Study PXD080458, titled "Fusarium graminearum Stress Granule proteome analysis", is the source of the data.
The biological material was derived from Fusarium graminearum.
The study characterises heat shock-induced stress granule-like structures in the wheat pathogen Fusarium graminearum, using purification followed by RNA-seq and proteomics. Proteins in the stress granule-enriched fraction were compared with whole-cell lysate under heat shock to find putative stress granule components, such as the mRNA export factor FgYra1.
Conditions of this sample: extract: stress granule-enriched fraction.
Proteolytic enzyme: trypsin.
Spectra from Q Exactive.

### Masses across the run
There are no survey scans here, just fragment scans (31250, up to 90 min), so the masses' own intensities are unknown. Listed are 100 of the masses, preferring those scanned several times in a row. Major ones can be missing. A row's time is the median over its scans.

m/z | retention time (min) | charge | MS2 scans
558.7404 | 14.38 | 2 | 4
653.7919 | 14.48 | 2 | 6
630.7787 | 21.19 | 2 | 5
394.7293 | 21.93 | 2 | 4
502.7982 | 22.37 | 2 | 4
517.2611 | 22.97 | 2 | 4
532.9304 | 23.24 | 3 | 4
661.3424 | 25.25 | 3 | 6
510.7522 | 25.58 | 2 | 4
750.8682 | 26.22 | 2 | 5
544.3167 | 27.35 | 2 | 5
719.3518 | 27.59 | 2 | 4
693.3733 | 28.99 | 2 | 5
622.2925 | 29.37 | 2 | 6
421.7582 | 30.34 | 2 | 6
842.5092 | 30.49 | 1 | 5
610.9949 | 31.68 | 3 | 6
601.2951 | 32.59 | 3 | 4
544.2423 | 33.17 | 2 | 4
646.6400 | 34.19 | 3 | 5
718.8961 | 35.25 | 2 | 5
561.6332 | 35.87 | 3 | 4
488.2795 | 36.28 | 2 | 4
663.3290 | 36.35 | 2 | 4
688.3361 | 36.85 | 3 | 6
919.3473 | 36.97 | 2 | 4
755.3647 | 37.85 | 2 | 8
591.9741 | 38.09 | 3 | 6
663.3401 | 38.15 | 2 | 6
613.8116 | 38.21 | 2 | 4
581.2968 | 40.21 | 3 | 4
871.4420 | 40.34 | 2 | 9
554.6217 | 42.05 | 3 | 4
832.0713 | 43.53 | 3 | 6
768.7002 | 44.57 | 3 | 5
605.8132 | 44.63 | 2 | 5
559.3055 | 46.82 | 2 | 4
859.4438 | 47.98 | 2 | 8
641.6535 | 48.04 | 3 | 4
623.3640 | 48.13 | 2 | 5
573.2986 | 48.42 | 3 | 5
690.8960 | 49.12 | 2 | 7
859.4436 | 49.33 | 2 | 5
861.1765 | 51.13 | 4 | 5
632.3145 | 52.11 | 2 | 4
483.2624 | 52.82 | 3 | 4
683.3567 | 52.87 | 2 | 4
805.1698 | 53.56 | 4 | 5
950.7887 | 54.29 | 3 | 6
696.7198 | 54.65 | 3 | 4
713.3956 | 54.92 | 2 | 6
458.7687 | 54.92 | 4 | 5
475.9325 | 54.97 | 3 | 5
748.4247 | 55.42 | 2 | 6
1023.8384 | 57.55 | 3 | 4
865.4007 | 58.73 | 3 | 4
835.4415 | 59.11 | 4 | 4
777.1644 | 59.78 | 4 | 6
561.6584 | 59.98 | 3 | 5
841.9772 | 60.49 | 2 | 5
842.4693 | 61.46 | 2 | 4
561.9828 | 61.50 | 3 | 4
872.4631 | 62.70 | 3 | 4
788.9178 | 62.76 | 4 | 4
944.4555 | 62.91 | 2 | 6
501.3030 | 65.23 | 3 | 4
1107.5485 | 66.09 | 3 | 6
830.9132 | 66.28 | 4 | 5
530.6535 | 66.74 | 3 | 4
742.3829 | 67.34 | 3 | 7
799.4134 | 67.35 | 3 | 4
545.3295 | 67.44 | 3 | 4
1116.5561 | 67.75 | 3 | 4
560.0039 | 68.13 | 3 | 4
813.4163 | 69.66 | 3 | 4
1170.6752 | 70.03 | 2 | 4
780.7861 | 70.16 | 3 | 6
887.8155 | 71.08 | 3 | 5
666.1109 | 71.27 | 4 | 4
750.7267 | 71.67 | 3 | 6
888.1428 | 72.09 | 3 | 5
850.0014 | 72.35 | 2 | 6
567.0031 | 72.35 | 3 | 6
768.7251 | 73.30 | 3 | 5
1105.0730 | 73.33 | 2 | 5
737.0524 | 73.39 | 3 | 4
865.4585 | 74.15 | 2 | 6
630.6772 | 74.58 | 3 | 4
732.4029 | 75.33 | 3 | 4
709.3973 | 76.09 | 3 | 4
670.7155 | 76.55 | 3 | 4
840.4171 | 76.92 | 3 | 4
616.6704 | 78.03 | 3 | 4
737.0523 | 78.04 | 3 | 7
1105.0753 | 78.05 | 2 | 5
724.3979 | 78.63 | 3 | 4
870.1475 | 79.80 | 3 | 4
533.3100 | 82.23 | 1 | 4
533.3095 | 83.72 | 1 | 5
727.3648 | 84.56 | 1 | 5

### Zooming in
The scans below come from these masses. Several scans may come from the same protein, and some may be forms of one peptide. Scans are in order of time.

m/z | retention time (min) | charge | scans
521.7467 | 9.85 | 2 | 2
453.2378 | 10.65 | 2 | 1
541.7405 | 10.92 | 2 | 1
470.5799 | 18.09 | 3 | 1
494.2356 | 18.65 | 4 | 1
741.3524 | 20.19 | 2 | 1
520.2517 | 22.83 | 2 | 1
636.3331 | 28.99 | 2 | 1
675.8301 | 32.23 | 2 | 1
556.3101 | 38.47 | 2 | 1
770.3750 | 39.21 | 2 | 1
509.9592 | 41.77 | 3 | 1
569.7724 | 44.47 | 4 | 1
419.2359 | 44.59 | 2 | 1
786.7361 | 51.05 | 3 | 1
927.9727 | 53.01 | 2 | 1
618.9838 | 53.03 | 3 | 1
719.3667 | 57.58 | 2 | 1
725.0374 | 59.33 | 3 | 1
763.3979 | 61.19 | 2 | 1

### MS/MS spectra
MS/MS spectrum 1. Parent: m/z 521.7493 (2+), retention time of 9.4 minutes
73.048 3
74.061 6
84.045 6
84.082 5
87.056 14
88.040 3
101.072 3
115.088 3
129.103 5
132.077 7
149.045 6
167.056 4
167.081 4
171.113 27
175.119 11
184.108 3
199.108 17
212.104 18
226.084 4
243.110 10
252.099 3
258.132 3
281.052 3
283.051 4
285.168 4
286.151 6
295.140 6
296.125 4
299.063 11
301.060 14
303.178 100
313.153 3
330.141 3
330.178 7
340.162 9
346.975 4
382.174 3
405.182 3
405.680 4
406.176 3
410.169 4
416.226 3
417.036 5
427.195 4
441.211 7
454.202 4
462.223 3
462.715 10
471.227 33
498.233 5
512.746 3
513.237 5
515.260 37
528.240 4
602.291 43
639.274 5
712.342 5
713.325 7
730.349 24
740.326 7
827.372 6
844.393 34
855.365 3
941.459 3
Matches:
#1 TPNQSPDQR (firm, 99%)
Peaks accounted for: a1 (74.061), immonium Q-17 (84.045), immonium N (87.056), immonium D (88.040), immonium Q (101.072), a2 (171.113), y1 (175.119), internal-PN-28 (184.108), b2 (199.108), internal-PN (212.104), internal-NQ (243.110), y4^2 (258.132), y2-18 (285.168), y2-17 (286.151), b3-18 (295.140), b3-17 (296.125), y2 (303.178), b3 (313.153), internal-NQS (330.141), internal-PNQ (340.162), internal-PNQS (427.195), b4 (441.211), y8-18^2 (462.223), y8-17^2 (462.715), y8^2 (471.227), y4-17 (498.233), precursor-18^2 (512.746), precursor-17^2 (513.237), y4 (515.260), b5 (528.240), y5 (602.291), internal-PNQSPD (639.274), y6-18 (712.342), y6-17 (713.325), y6 (730.349), b7 (740.326), y7-17 (827.372), y7 (844.393)

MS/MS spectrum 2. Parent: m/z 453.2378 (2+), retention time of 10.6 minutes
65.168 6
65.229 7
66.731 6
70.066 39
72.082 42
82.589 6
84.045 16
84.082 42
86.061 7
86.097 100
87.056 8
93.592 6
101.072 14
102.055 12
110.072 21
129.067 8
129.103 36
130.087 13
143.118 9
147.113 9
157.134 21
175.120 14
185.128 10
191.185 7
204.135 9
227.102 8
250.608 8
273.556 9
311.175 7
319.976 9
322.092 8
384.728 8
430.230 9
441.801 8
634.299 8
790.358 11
Matches: unknown

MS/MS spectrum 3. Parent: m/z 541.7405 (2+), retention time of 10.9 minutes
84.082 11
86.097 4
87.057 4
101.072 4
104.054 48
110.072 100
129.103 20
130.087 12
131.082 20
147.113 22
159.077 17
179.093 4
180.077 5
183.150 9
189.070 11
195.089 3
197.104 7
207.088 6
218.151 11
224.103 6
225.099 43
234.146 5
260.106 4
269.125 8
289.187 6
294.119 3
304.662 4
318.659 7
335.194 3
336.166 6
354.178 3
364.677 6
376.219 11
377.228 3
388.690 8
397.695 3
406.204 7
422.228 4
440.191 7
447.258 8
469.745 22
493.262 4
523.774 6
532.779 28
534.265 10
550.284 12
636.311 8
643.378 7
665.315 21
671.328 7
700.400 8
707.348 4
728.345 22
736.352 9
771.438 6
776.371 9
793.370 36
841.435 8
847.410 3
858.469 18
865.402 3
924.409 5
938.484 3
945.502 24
Matches:
#1 SAMGAN[Deamidated]GASTSK (firm, 99%)
Peaks accounted for: immonium K-17 (84.082), immonium M (104.054), y1-18 (129.103), y1-17 (130.087), a2 (131.082), y1 (147.113), b2 (159.077), y2 (234.146), internal-AMG (260.106), y3 (335.194), y4 (422.228), y5 (493.262), y6 (550.284), y7 (665.315), y8 (736.352), y9 (793.370), y10 (924.409)

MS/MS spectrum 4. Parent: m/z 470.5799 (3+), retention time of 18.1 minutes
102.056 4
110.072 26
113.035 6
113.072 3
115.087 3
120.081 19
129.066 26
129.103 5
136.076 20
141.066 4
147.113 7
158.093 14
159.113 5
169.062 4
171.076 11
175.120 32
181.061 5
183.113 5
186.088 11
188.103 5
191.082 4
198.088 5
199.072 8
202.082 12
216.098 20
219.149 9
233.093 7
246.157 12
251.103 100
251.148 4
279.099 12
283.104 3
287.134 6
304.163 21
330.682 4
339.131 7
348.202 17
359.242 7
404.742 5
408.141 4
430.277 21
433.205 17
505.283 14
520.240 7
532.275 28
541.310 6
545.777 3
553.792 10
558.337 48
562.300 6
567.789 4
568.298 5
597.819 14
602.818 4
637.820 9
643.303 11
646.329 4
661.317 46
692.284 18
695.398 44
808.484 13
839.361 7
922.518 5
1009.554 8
Matches:
#1 TNANSNLHQAIAR (firm, 99%)
Peaks accounted for: immonium H (110.072), y1-17 (158.093), y1 (175.120), internal-NA (186.088), a2 (188.103), b2-18 (198.088), b2-17 (199.072), internal-NS (202.082), b2 (216.098), y2 (246.157), b3 (287.134), y6^2 (348.202), y3 (359.242), y7^2 (404.742), y4 (430.277), y9^2 (505.283), y5-17 (541.310), y10-17^2 (553.792), y5 (558.337), y10^2 (562.300), y11^2 (597.819), y12-17^2 (646.329), y6 (695.398), y7 (808.484), y8 (922.518), y9 (1009.554)

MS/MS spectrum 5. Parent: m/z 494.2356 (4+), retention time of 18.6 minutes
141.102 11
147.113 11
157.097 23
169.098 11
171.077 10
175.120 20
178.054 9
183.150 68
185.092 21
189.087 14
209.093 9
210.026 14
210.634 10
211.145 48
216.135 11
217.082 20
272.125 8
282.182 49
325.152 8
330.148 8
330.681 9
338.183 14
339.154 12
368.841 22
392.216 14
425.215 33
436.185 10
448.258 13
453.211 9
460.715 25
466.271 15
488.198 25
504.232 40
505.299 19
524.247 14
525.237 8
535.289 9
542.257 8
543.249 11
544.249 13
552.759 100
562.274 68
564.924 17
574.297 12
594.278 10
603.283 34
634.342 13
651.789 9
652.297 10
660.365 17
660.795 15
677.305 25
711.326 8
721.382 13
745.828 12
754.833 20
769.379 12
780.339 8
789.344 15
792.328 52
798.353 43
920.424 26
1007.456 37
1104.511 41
Matches:
#1 PLAPSSTDTPSKDDHSYR (firm, 99%)
Peaks accounted for: internal-AP-28 (141.102), internal-PS-28 (157.097), internal-AP (169.098), internal-ST-18 (171.077), y1 (175.120), a2 (183.150), internal-PS (185.092), internal-ST (189.087), b2 (211.145), internal-SK (216.135), internal-TD (217.082), internal-PSS (272.125), b3 (282.182), y5-18^2 (330.148), y2 (338.183), y5^2 (339.154), y9^3 (368.841), y3 (425.215), b5-18 (448.258), y7^2 (460.715), b5 (466.271), internal-PSSTD (488.198), y8^2 (504.232), b6-18 (535.289), y9-17^2 (544.249), y9^2 (552.759), y4 (562.274), y15^3 (564.924), y10-18^2 (594.278), y10^2 (603.283), y11-18^2 (651.789), y11-18^2 isotope (652.297), y11^2 (660.795), y5 (677.305), y12^2 (711.326), y13-18^2 (745.828), y13^2 (754.833), b8 (769.379), y14-18^2 (789.344), y6 (792.328), y14^2 (798.353), y7 (920.424), y8 (1007.456), y9 (1104.511)

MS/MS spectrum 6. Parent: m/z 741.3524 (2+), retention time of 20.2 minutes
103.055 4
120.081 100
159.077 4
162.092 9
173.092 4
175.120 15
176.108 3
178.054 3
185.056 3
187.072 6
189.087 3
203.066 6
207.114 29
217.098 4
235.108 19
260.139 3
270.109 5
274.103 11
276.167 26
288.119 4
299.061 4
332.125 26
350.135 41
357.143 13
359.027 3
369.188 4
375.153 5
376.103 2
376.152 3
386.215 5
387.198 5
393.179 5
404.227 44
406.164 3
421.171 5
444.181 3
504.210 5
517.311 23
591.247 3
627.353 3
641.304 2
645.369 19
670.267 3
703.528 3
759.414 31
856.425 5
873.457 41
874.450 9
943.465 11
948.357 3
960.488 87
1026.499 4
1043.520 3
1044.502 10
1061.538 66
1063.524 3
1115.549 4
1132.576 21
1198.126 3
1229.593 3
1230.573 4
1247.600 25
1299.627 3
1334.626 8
Matches:
#1 FSDATSNNQIQTR (firm, 99%)
Peaks accounted for: immonium F (120.081), internal-DA-28 (159.077), internal-AT (173.092), y1 (175.120), internal-SD-18 (185.056), internal-DA (187.072), internal-TS (189.087), internal-SD (203.066), a2 (207.114), b2-18 (217.098), b2 (235.108), internal-DAT-18 (270.109), internal-SDA (274.103), y2 (276.167), internal-DAT (288.119), b3-18 (332.125), b3 (350.135), internal-SDAT (375.153), y3-18 (386.215), y3-17 (387.198), a4 (393.179), y3 (404.227), b4 (421.171), b5-18 (504.210), y4 (517.311), b6-18 (591.247), y5-18 (627.353), y5 (645.369), y6 (759.414), y7-17 (856.425), y7 (873.457), y8-17 (943.465), y8 (960.488), y9-18 (1043.520), y9-17 (1044.502), y9 (1061.538), y10-17 (1115.549), y10 (1132.576), y11-18 (1229.593), y11-17 (1230.573), y11 (1247.600), y12 (1334.626)

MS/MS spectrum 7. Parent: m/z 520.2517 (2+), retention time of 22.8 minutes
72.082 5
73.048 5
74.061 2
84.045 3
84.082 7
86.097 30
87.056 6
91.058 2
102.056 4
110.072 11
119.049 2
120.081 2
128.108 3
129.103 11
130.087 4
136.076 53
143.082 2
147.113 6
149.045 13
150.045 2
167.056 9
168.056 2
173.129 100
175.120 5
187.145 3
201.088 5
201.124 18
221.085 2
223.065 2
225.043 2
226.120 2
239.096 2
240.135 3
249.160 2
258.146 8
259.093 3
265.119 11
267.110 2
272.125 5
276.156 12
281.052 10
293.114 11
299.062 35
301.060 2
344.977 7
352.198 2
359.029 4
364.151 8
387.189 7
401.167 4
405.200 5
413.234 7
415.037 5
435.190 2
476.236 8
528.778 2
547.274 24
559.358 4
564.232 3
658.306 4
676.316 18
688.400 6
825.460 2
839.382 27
Matches:
#1 SLYEAAEEK (firm, 99%)
Peaks accounted for: immonium E-18 (84.045), immonium K-17 (84.082), immonium L/I (86.097), immonium E (102.056), y1-18 (129.103), y1-17 (130.087), immonium Y (136.076), internal-AA (143.082), y1 (147.113), a2 (173.129), internal-EA (201.088), b2 (201.124), y2-18 (258.146), internal-EE (259.093), internal-YE-28 (265.119), internal-EAA (272.125), y2 (276.156), internal-YE (293.114), internal-YEA (364.151), y3-18 (387.189), internal-EAAE (401.167), y3 (405.200), internal-YEAA (435.190), y4 (476.236), y5 (547.274), y6-18 (658.306), y6 (676.316), y7 (839.382)
Likely interfering peptide: TLHEIATVR, 2+, precursor 520.30. Ions: y1 (175.120), b3 (352.198), y5 (559.358), y6 (688.400), y7 (825.460)

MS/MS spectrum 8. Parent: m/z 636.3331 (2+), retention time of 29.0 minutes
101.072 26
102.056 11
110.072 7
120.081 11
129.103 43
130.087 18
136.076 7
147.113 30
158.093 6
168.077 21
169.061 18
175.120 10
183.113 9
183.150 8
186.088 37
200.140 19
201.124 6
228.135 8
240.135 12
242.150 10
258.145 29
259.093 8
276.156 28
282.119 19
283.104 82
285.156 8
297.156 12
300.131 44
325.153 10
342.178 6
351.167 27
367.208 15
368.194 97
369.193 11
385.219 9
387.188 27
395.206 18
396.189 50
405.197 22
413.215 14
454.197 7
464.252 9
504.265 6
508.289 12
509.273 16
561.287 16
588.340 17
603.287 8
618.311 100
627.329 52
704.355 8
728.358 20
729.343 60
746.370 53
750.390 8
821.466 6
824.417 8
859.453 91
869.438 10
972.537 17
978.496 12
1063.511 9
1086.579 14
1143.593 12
Matches:
#1 QGNILQGGVEEK (firm, 99%)
Peaks accounted for: a1 (101.072), immonium E (102.056), y1-18 (129.103), y1-17 (130.087), y1 (147.113), a2 (158.093), b2-18 (168.077), b2-17 (169.061), b2 (186.088), internal-NI-28 (200.140), internal-NI (228.135), internal-LQ (242.150), y2-18 (258.145), internal-EE (259.093), y2 (276.156), b3-18 (282.119), b3-17 (283.104), internal-GNI (285.156), b3 (300.131), internal-QGGV (342.178), a4 (385.219), y3-18 (387.188), b4-18 (395.206), b4-17 (396.189), y3 (405.197), b4 (413.215), y4 (504.265), b5-18 (508.289), b5-17 (509.273), y5 (561.287), y6 (618.311), precursor-18^2 (627.329), y7-18 (728.358), y7-17 (729.343), y7 (746.370), b8-18 (750.390), y8 (859.453), y9 (972.537), b10-18 (978.496), y10 (1086.579), y11 (1143.593)

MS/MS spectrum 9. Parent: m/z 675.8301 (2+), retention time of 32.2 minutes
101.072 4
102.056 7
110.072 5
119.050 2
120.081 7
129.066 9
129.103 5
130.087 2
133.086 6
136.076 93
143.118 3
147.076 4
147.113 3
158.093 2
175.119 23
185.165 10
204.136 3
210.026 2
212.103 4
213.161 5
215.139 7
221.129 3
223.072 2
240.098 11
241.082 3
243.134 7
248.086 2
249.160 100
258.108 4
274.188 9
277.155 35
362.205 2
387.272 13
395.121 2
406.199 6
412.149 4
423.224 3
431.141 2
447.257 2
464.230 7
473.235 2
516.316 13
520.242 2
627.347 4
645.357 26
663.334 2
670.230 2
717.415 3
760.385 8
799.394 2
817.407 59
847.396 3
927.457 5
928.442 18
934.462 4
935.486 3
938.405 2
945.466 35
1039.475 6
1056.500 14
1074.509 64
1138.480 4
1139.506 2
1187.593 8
Matches:
#1 YLEQGDEELVR (firm, 99%)
Peaks accounted for: immonium Q (101.072), immonium E (102.056), immonium Y (136.076), y1-17 (158.093), y1 (175.119), internal-LV-28 (185.165), internal-LV (213.161), internal-LE-28 (215.139), internal-EQ-18 (240.098), internal-LE (243.134), a2 (249.160), internal-EQ (258.108), y2 (274.188), b2 (277.155), y3 (387.272), b3 (406.199), internal-GDEE (431.141), y8-18^2 (464.230), y8^2 (473.235), y4 (516.316), y5-18 (627.347), y5 (645.357), y6 (760.385), y7-18 (799.394), y7 (817.407), y8-18 (927.457), y8-17 (928.442), y8 (945.466), y9-18 (1056.500), y9 (1074.509), y10 (1187.593)

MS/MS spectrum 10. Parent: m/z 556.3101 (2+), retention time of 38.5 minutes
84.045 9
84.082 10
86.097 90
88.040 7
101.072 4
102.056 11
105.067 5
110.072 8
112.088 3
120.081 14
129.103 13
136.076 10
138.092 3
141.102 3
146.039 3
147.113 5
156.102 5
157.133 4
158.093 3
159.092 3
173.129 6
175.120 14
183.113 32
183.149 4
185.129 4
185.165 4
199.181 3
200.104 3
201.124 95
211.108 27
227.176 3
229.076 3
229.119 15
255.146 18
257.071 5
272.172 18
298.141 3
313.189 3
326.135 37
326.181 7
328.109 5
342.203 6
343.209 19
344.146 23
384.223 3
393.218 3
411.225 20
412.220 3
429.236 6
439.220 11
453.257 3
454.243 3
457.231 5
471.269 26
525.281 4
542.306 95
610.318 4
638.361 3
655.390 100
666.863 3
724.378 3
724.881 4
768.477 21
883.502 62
Matches:
#1 EVDILAQAPR (firm, 99%)
Peaks accounted for: immonium E-18 (84.045), immonium L/I (86.097), immonium D (88.040), immonium Q (101.072), a1 (102.056), immonium R-17 (112.088), internal-LA-28 (157.133), y1-17 (158.093), y1 (175.120), internal-LA (185.129), internal-IL-28 (199.181), internal-AQ (200.104), a2 (201.124), b2-18 (211.108), internal-IL (227.176), b2 (229.119), y2-17 (255.146), y2 (272.172), internal-LAQ (313.189), b3-18 (326.135), y3-17 (326.181), internal-DIL (342.203), y3 (343.209), b3 (344.146), internal-LAQA (384.223), a4 (429.236), b4-18 (439.220), y4-18 (453.257), y4-17 (454.243), b4 (457.231), y4 (471.269), y5-17 (525.281), y5 (542.306), y6-17 (638.361), y6 (655.390), y7 (768.477), y8 (883.502)

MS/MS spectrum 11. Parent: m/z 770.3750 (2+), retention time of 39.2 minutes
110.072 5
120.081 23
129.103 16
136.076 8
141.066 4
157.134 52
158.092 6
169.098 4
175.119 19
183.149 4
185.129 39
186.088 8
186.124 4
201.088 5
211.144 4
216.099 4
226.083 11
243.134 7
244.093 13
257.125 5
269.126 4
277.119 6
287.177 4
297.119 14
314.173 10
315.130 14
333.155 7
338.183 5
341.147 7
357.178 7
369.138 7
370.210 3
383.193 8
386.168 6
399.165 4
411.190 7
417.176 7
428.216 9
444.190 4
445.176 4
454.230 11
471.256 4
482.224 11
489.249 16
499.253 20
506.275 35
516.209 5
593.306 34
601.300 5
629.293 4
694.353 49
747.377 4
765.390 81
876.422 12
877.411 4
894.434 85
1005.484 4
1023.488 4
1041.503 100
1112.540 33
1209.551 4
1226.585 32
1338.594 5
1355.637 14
Matches:
#1 ALENAFEATSPAYR (firm, 99%)
Peaks accounted for: immonium F (120.081), immonium Y (136.076), a2 (157.134), y1-17 (158.092), internal-PA (169.098), y1 (175.119), b2 (185.129), internal-NA (186.088), internal-EA (201.088), internal-EN-28 (216.099), internal-EN-18 (226.083), internal-LE (243.134), internal-EN (244.093), internal-FE (277.119), internal-ENA-18 (297.119), b3 (314.173), internal-ENA (315.130), internal-NAF (333.155), y2 (338.183), internal-LEN (357.178), b4-17 (411.190), b4 (428.216), a5 (471.256), b5-17 (482.224), y4-17 (489.249), b5 (499.253), y4 (506.275), y5 (593.306), b6-17 (629.293), y6 (694.353), y7-18 (747.377), y7 (765.390), y8-18 (876.422), y8-17 (877.411), y8 (894.434), y9-18 (1023.488), y9 (1041.503), y10 (1112.540), y11-17 (1209.551), y11 (1226.585), y12-17 (1338.594), y12 (1355.637)

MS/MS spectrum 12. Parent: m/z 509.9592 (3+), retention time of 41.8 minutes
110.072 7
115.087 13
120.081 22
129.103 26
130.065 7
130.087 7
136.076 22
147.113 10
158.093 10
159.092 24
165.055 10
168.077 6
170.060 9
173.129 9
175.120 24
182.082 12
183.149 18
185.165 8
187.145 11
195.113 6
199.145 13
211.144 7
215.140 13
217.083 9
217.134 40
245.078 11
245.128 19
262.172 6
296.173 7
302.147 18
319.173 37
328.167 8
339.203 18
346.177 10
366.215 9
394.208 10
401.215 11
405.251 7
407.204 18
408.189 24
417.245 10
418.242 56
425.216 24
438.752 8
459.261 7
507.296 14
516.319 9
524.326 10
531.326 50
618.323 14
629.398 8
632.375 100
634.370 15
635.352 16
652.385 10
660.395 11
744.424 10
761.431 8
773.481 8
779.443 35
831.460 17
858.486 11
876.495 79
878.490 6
Matches:
#1 QGKPLQPFTLVGSR (firm, 99%)
Peaks accounted for: immonium F (120.081), a2 (158.093), b2-18 (168.077), y1 (175.120), internal-PL-28 (183.149), internal-TL-28 (187.145), internal-PL (211.144), internal-TL (215.140), y2-17 (245.128), b3-18 (296.173), y3-17 (302.147), y3 (319.173), internal-PFT-18 (328.167), internal-PLQ (339.203), internal-PFT (346.177), b7-18^2 (366.215), b4-17 (394.208), y4-17 (401.215), y4 (418.242), y8^2 (438.752), internal-PFTL (459.261), b5-17 (507.296), b5 (524.326), y5 (531.326), y6 (632.375), b6-18 (634.370), b6-17 (635.352), b6 (652.385), y7-18 (761.431), y7 (779.443), y8-18 (858.486), y8 (876.495), b8-18 (878.490)

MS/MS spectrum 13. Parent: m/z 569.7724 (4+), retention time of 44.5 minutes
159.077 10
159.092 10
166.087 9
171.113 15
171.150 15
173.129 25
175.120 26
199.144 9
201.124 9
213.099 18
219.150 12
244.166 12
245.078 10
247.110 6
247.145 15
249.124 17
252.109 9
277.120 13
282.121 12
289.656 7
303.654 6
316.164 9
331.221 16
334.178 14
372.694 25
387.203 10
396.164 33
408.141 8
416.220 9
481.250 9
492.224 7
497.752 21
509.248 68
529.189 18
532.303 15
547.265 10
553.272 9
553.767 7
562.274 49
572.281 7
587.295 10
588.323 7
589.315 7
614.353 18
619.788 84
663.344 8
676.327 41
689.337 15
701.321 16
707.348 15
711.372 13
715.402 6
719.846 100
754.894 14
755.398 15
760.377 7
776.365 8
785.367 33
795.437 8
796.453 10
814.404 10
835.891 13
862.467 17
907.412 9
Matches:
#1 SGHNLPTMSIDEYLEEERR (firm, 99%)
Peaks accounted for: internal-SI-28 (173.129), y1 (175.120), internal-SI (201.124), internal-DE (245.078), internal-HN (252.109), b3 (282.121), b6^2 (303.654), y2 (331.221), b4 (396.164), internal-DEY (408.141), y6^2 (416.220), a5 (481.250), b5-17 (492.224), y7^2 (497.752), b5 (509.248), y8-18^2 (553.272), y8-17^2 (553.767), y8^2 (562.274), y4-17 (572.281), y9^2 (619.788), y10^2 (676.327), b7-18 (689.337), b18^3 (701.321), b7 (707.348), y11^2 (719.846), y12-18^2 (776.365), y12^2 (785.367), y6-17 (814.404), y13^2 (835.891), b9-18 (907.412)

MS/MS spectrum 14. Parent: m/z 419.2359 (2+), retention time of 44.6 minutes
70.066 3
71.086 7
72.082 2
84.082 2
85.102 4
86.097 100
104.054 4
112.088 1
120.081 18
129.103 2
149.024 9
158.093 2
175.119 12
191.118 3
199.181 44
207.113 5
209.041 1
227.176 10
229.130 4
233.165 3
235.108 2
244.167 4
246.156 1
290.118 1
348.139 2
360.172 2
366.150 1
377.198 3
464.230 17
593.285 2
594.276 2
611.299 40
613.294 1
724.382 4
Matches:
#1 LLFSMAR (firm, 99%)
Peaks accounted for: immonium L/I (86.097), immonium M (104.054), immonium R-17 (112.088), immonium F (120.081), y1-17 (158.093), y1 (175.119), a2 (199.181), internal-FS-28 (207.113), b2 (227.176), y2-17 (229.130), internal-FS (235.108), y2 (246.156), internal-SMA (290.118), internal-FSM-18 (348.139), y3-17 (360.172), internal-FSM (366.150), y3 (377.198), y4 (464.230), y5-18 (593.285), y5-17 (594.276), y5 (611.299), y6 (724.382)

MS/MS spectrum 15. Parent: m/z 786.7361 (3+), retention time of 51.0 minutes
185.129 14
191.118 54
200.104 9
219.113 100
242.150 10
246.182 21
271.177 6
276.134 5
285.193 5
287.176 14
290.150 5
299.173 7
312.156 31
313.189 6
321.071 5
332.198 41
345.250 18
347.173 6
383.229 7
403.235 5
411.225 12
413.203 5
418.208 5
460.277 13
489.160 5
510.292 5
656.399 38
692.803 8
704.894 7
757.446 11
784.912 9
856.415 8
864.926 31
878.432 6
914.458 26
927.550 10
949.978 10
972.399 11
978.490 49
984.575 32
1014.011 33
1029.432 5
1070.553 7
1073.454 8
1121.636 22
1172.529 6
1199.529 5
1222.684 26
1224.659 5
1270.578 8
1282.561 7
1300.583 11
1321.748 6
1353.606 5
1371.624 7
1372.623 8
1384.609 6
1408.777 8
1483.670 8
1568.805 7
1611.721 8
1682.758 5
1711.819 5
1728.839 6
Matches: not identified

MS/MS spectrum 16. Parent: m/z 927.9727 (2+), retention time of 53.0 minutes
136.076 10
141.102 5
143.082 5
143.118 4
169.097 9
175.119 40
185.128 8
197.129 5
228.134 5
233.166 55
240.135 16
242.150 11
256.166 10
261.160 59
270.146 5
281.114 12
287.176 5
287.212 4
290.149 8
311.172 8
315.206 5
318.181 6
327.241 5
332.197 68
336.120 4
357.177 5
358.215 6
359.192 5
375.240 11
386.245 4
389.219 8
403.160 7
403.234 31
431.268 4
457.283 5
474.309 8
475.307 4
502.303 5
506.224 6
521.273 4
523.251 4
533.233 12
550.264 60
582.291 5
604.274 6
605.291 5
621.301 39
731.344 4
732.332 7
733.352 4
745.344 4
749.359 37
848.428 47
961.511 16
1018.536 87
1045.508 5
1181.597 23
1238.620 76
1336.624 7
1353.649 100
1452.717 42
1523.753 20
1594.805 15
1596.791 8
Matches:
#1 FLAAVDGYGLVQAPYDR (firm, 99%)
Peaks accounted for: immonium Y (136.076), internal-AP-28 (141.102), internal-AA (143.082), internal-AP (169.097), y1 (175.119), internal-LA (185.128), internal-VQ (228.134), a2 (233.166), internal-AAV (242.150), internal-LAA (256.166), b2 (261.160), y2 (290.149), b3 (332.197), internal-DGY (336.120), internal-AAVD (357.177), a4 (375.240), b4 (403.234), a5 (474.309), b5 (502.303), y4-17 (533.233), y4 (550.264), y10-18^2 (582.291), y5-17 (604.274), y5 (621.301), y6-18 (731.344), y6-17 (732.332), y6 (749.359), y7 (848.428), y8 (961.511), y9 (1018.536), y10 (1181.597), y11 (1238.620), y12-17 (1336.624), y12 (1353.649), y13 (1452.717), y14 (1523.753)

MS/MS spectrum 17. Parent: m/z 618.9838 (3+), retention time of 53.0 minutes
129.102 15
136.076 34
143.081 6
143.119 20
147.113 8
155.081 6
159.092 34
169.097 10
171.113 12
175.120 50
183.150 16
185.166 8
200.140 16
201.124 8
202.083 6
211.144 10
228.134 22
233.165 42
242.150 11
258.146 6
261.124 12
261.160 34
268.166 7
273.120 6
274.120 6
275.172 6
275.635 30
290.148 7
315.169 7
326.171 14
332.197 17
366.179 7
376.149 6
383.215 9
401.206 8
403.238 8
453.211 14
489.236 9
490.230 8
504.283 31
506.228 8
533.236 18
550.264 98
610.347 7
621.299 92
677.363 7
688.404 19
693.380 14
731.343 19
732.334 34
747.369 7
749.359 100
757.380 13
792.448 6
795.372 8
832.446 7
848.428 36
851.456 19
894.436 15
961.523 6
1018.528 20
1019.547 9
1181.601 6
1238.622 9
Same neutral mass as scan 16, at another charge and at about the same time. Recurring here: scan 16's y4, y5, y6, y7, y8, y9, y10 and y11.
Matches:
#1 FLAAVDGYGLVQAPYDR (firm, 99%)
Peaks accounted for: immonium Y (136.076), internal-AA (143.081), internal-AV-28 (143.119), internal-AP (169.097), internal-AV (171.113), y1 (175.120), internal-VQ-28 (200.140), internal-VQ (228.134), a2 (233.165), internal-AAV (242.150), internal-PY (261.124), b2 (261.160), y2-17 (273.120), y4^2 (275.635), y2 (290.148), b3 (332.197), y6-18^2 (366.179), internal-PYD (376.149), b4 (403.238), y3 (453.211), y4-17 (533.236), y4 (550.264), y5 (621.299), y6-18 (731.343), y6-17 (732.334), y6 (749.359), y7 (848.428), b9 (894.436), y8 (961.523), y9 (1018.528), y10 (1181.601), y11 (1238.622)

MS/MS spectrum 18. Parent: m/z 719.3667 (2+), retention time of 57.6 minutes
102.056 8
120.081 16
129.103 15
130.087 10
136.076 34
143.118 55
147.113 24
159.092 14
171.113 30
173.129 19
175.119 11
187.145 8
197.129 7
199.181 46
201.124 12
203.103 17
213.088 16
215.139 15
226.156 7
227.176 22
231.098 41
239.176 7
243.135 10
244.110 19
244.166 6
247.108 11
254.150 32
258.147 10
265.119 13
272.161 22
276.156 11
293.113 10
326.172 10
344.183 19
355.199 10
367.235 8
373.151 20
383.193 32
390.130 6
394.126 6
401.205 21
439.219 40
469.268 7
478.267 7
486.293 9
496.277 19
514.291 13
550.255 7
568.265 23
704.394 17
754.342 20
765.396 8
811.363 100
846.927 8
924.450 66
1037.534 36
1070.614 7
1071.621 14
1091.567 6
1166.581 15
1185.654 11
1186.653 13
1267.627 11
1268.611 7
Matches:
#1 GLTELLGWEYEK (firm, 99%)
Peaks accounted for: immonium E (102.056), y1-18 (129.103), y1-17 (130.087), immonium Y (136.076), a2 (143.118), y1 (147.113), immonium W (159.092), b2 (171.113), internal-LT-28 (187.145), internal-LT-18 (197.129), internal-LL-28 (199.181), internal-TE-28 (203.103), internal-TE-18 (213.088), internal-LT (215.139), internal-LL (227.176), internal-TE (231.098), internal-EL (243.135), internal-GW (244.110), a3 (244.166), b3-18 (254.150), y2-18 (258.147), internal-EY-28 (265.119), b3 (272.161), y2 (276.156), internal-EY (293.113), internal-LTE-18 (326.172), internal-LTE (344.183), internal-GWE (373.151), b4-18 (383.193), b4 (401.205), y3 (439.219), a5 (486.293), b5-18 (496.277), b5 (514.291), y4-18 (550.255), y4 (568.265), y5 (754.342), y6 (811.363), y7 (924.450), y8 (1037.534), y9 (1166.581), y10 (1267.627)

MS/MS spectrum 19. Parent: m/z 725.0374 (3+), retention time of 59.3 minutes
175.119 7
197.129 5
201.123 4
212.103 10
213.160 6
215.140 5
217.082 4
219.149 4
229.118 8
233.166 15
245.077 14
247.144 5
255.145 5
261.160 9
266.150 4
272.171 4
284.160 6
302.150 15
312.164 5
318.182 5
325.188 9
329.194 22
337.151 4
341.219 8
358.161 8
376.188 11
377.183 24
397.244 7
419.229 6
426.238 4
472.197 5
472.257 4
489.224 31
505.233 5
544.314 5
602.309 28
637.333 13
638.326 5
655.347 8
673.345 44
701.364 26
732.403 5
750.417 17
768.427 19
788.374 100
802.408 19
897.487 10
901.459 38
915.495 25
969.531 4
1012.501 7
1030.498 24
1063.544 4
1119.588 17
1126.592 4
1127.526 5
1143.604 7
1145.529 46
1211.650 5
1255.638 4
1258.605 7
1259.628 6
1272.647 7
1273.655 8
Matches:
#1 ENKPSVIFIDEIDALC[Carbamidomethyl]GPR (firm, 99%)
Peaks accounted for: y1 (175.119), internal-ID-28 (201.123), internal-VI (213.160), internal-DE-28 (217.082), internal-ID (229.118), internal-IF-28 (233.166), internal-DE (245.077), y2-17 (255.145), internal-IF (261.160), internal-PSV-18 (266.150), y2 (272.171), internal-PSV (284.160), y3-17 (312.164), y3 (329.194), internal-IDE (358.161), internal-FID (376.188), internal-PSVI (397.244), y4-17 (472.197), y4 (489.224), internal-FIDE (505.233), internal-PSVIF (544.314), y5 (602.309), b6-18 (637.333), b6 (655.347), y6 (673.345), b7-18 (750.417), b7 (768.427), y7 (788.374), b8-18 (897.487), y8 (901.459), b8 (915.495), y9 (1030.498), y10-18 (1127.526), b10 (1143.604), y10 (1145.529), y11 (1258.605), b11 (1272.647), b11 isotope (1273.655)

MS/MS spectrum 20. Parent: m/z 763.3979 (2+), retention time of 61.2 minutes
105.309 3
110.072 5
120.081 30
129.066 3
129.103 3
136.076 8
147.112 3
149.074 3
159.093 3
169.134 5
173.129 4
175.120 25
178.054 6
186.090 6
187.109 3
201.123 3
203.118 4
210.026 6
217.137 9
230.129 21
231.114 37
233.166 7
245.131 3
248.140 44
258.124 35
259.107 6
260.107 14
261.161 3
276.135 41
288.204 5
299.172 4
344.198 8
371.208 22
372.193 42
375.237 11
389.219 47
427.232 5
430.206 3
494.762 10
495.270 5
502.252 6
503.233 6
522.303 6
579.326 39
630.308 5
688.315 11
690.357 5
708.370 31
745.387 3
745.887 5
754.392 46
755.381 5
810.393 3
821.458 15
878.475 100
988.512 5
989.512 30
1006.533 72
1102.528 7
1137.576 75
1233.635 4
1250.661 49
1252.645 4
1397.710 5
Matches:
#1 QFLMQGLEGFSIR (firm, 99%)
Peaks accounted for: immonium F (120.081), internal-SI-28 (173.129), y1 (175.120), internal-SI (201.123), internal-LM-28 (217.137), internal-FL-28 (233.166), internal-LM (245.131), a2 (248.140), b2-18 (258.124), b2-17 (259.107), internal-MQ (260.107), internal-FL (261.161), b2 (276.135), y2 (288.204), internal-QGL (299.172), b3-18 (371.208), b3-17 (372.193), y3 (375.237), b3 (389.219), y9-18^2 (494.762), b4-18 (502.252), b4-17 (503.233), y4 (522.303), y5 (579.326), b5-18 (630.308), b6-17 (688.315), y6-18 (690.357), y6 (708.370), precursor-18^2 (754.392), y7 (821.458), y8 (878.475), y9-17 (989.512), y9 (1006.533), y10 (1137.576), y11-17 (1233.635), y11 (1250.661)

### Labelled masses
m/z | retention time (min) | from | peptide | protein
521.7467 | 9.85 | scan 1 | TPNQSPDQR | Chromosome 4, complete genome (I1RZG0)
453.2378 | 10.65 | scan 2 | unknown | -
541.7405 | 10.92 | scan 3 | SAMGAN[Deamidated]GASTSK | vesicle-fusing ATPase (A0A2H3H9B5)
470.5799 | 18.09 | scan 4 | TNANSNLHQAIAR | Protein BIG1 (A0A2H3HEY6)
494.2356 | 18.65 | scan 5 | PLAPSSTDTPSKDDHSYR | Chromosome 4, complete genome (I1RZG0)
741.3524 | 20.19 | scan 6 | FSDATSNNQIQTR | Protein BIG1 (A0A2H3HEY6)
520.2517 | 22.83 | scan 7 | SLYEAAEEK | Chromosome 4, complete genome (I1RZG0)
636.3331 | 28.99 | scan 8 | QGNILQGGVEEK | Chromosome 4, complete genome (I1RZG0)
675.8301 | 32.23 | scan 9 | YLEQGDEELVR | Chromosome 4, complete genome (I1RZG0)
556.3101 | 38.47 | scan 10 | EVDILAQAPR | Chromosome 4, complete genome (I1RZG0)
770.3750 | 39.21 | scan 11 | ALENAFEATSPAYR | Chromosome 4, complete genome (I1RZG0)
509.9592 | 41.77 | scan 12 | QGKPLQPFTLVGSR | Chromosome 4, complete genome (I1RZG0)
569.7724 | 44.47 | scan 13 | SGHNLPTMSIDEYLEEERR | Chromosome 4, complete genome (I1RZG0)
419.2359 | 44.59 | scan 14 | LLFSMAR | vesicle-fusing ATPase (A0A2H3H9B5)
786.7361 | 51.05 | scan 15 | unknown | -
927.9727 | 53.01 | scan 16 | FLAAVDGYGLVQAPYDR | Chromosome 4, complete genome (I1RZG0)
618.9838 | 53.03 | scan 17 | FLAAVDGYGLVQAPYDR | Chromosome 4, complete genome (I1RZG0)
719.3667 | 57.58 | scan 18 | GLTELLGWEYEK | Methyltransferase (A0A4U9EYT3)
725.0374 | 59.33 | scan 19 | ENKPSVIFIDEIDALC[Carbamidomethyl]GPR | vesicle-fusing ATPase (A0A2H3H9B5)
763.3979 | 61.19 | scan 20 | QFLMQGLEGFSIR | Methyltransferase (A0A4U9EYT3)

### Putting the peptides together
- Scans 1, 5, 7, 8, 9, 10, 11, 12, 13, 16 and 17: 10 peptides of Chromosome 4, complete genome (FG09800.1, I1RZG0, Gibberella zeae). These scans cover residues 11-19, 22-35, 88-96, 110-126, 176-186, 210-237, 257-270 and 280-310 of its 349 residues.
- Scans 3, 14 and 19: 3 peptides of vesicle-fusing ATPase (FUG_LOCUS562263, A0A2H3H9B5, Gibberella zeae). These scans cover residues 87-98 and 213-238 of its 432 residues.
- Scans 4 and 6: 2 peptides of Protein BIG1 (FUG_LOCUS343191, A0A2H3HEY6, Gibberella zeae). These scans cover residues 33-45 and 80-92 of its 274 residues.
- Scans 18 and 20: 2 peptides of Methyltransferase (FUG_LOCUS386941, A0A4U9EYT3, Gibberella zeae). These scans cover residues 285-309 of its 342 residues.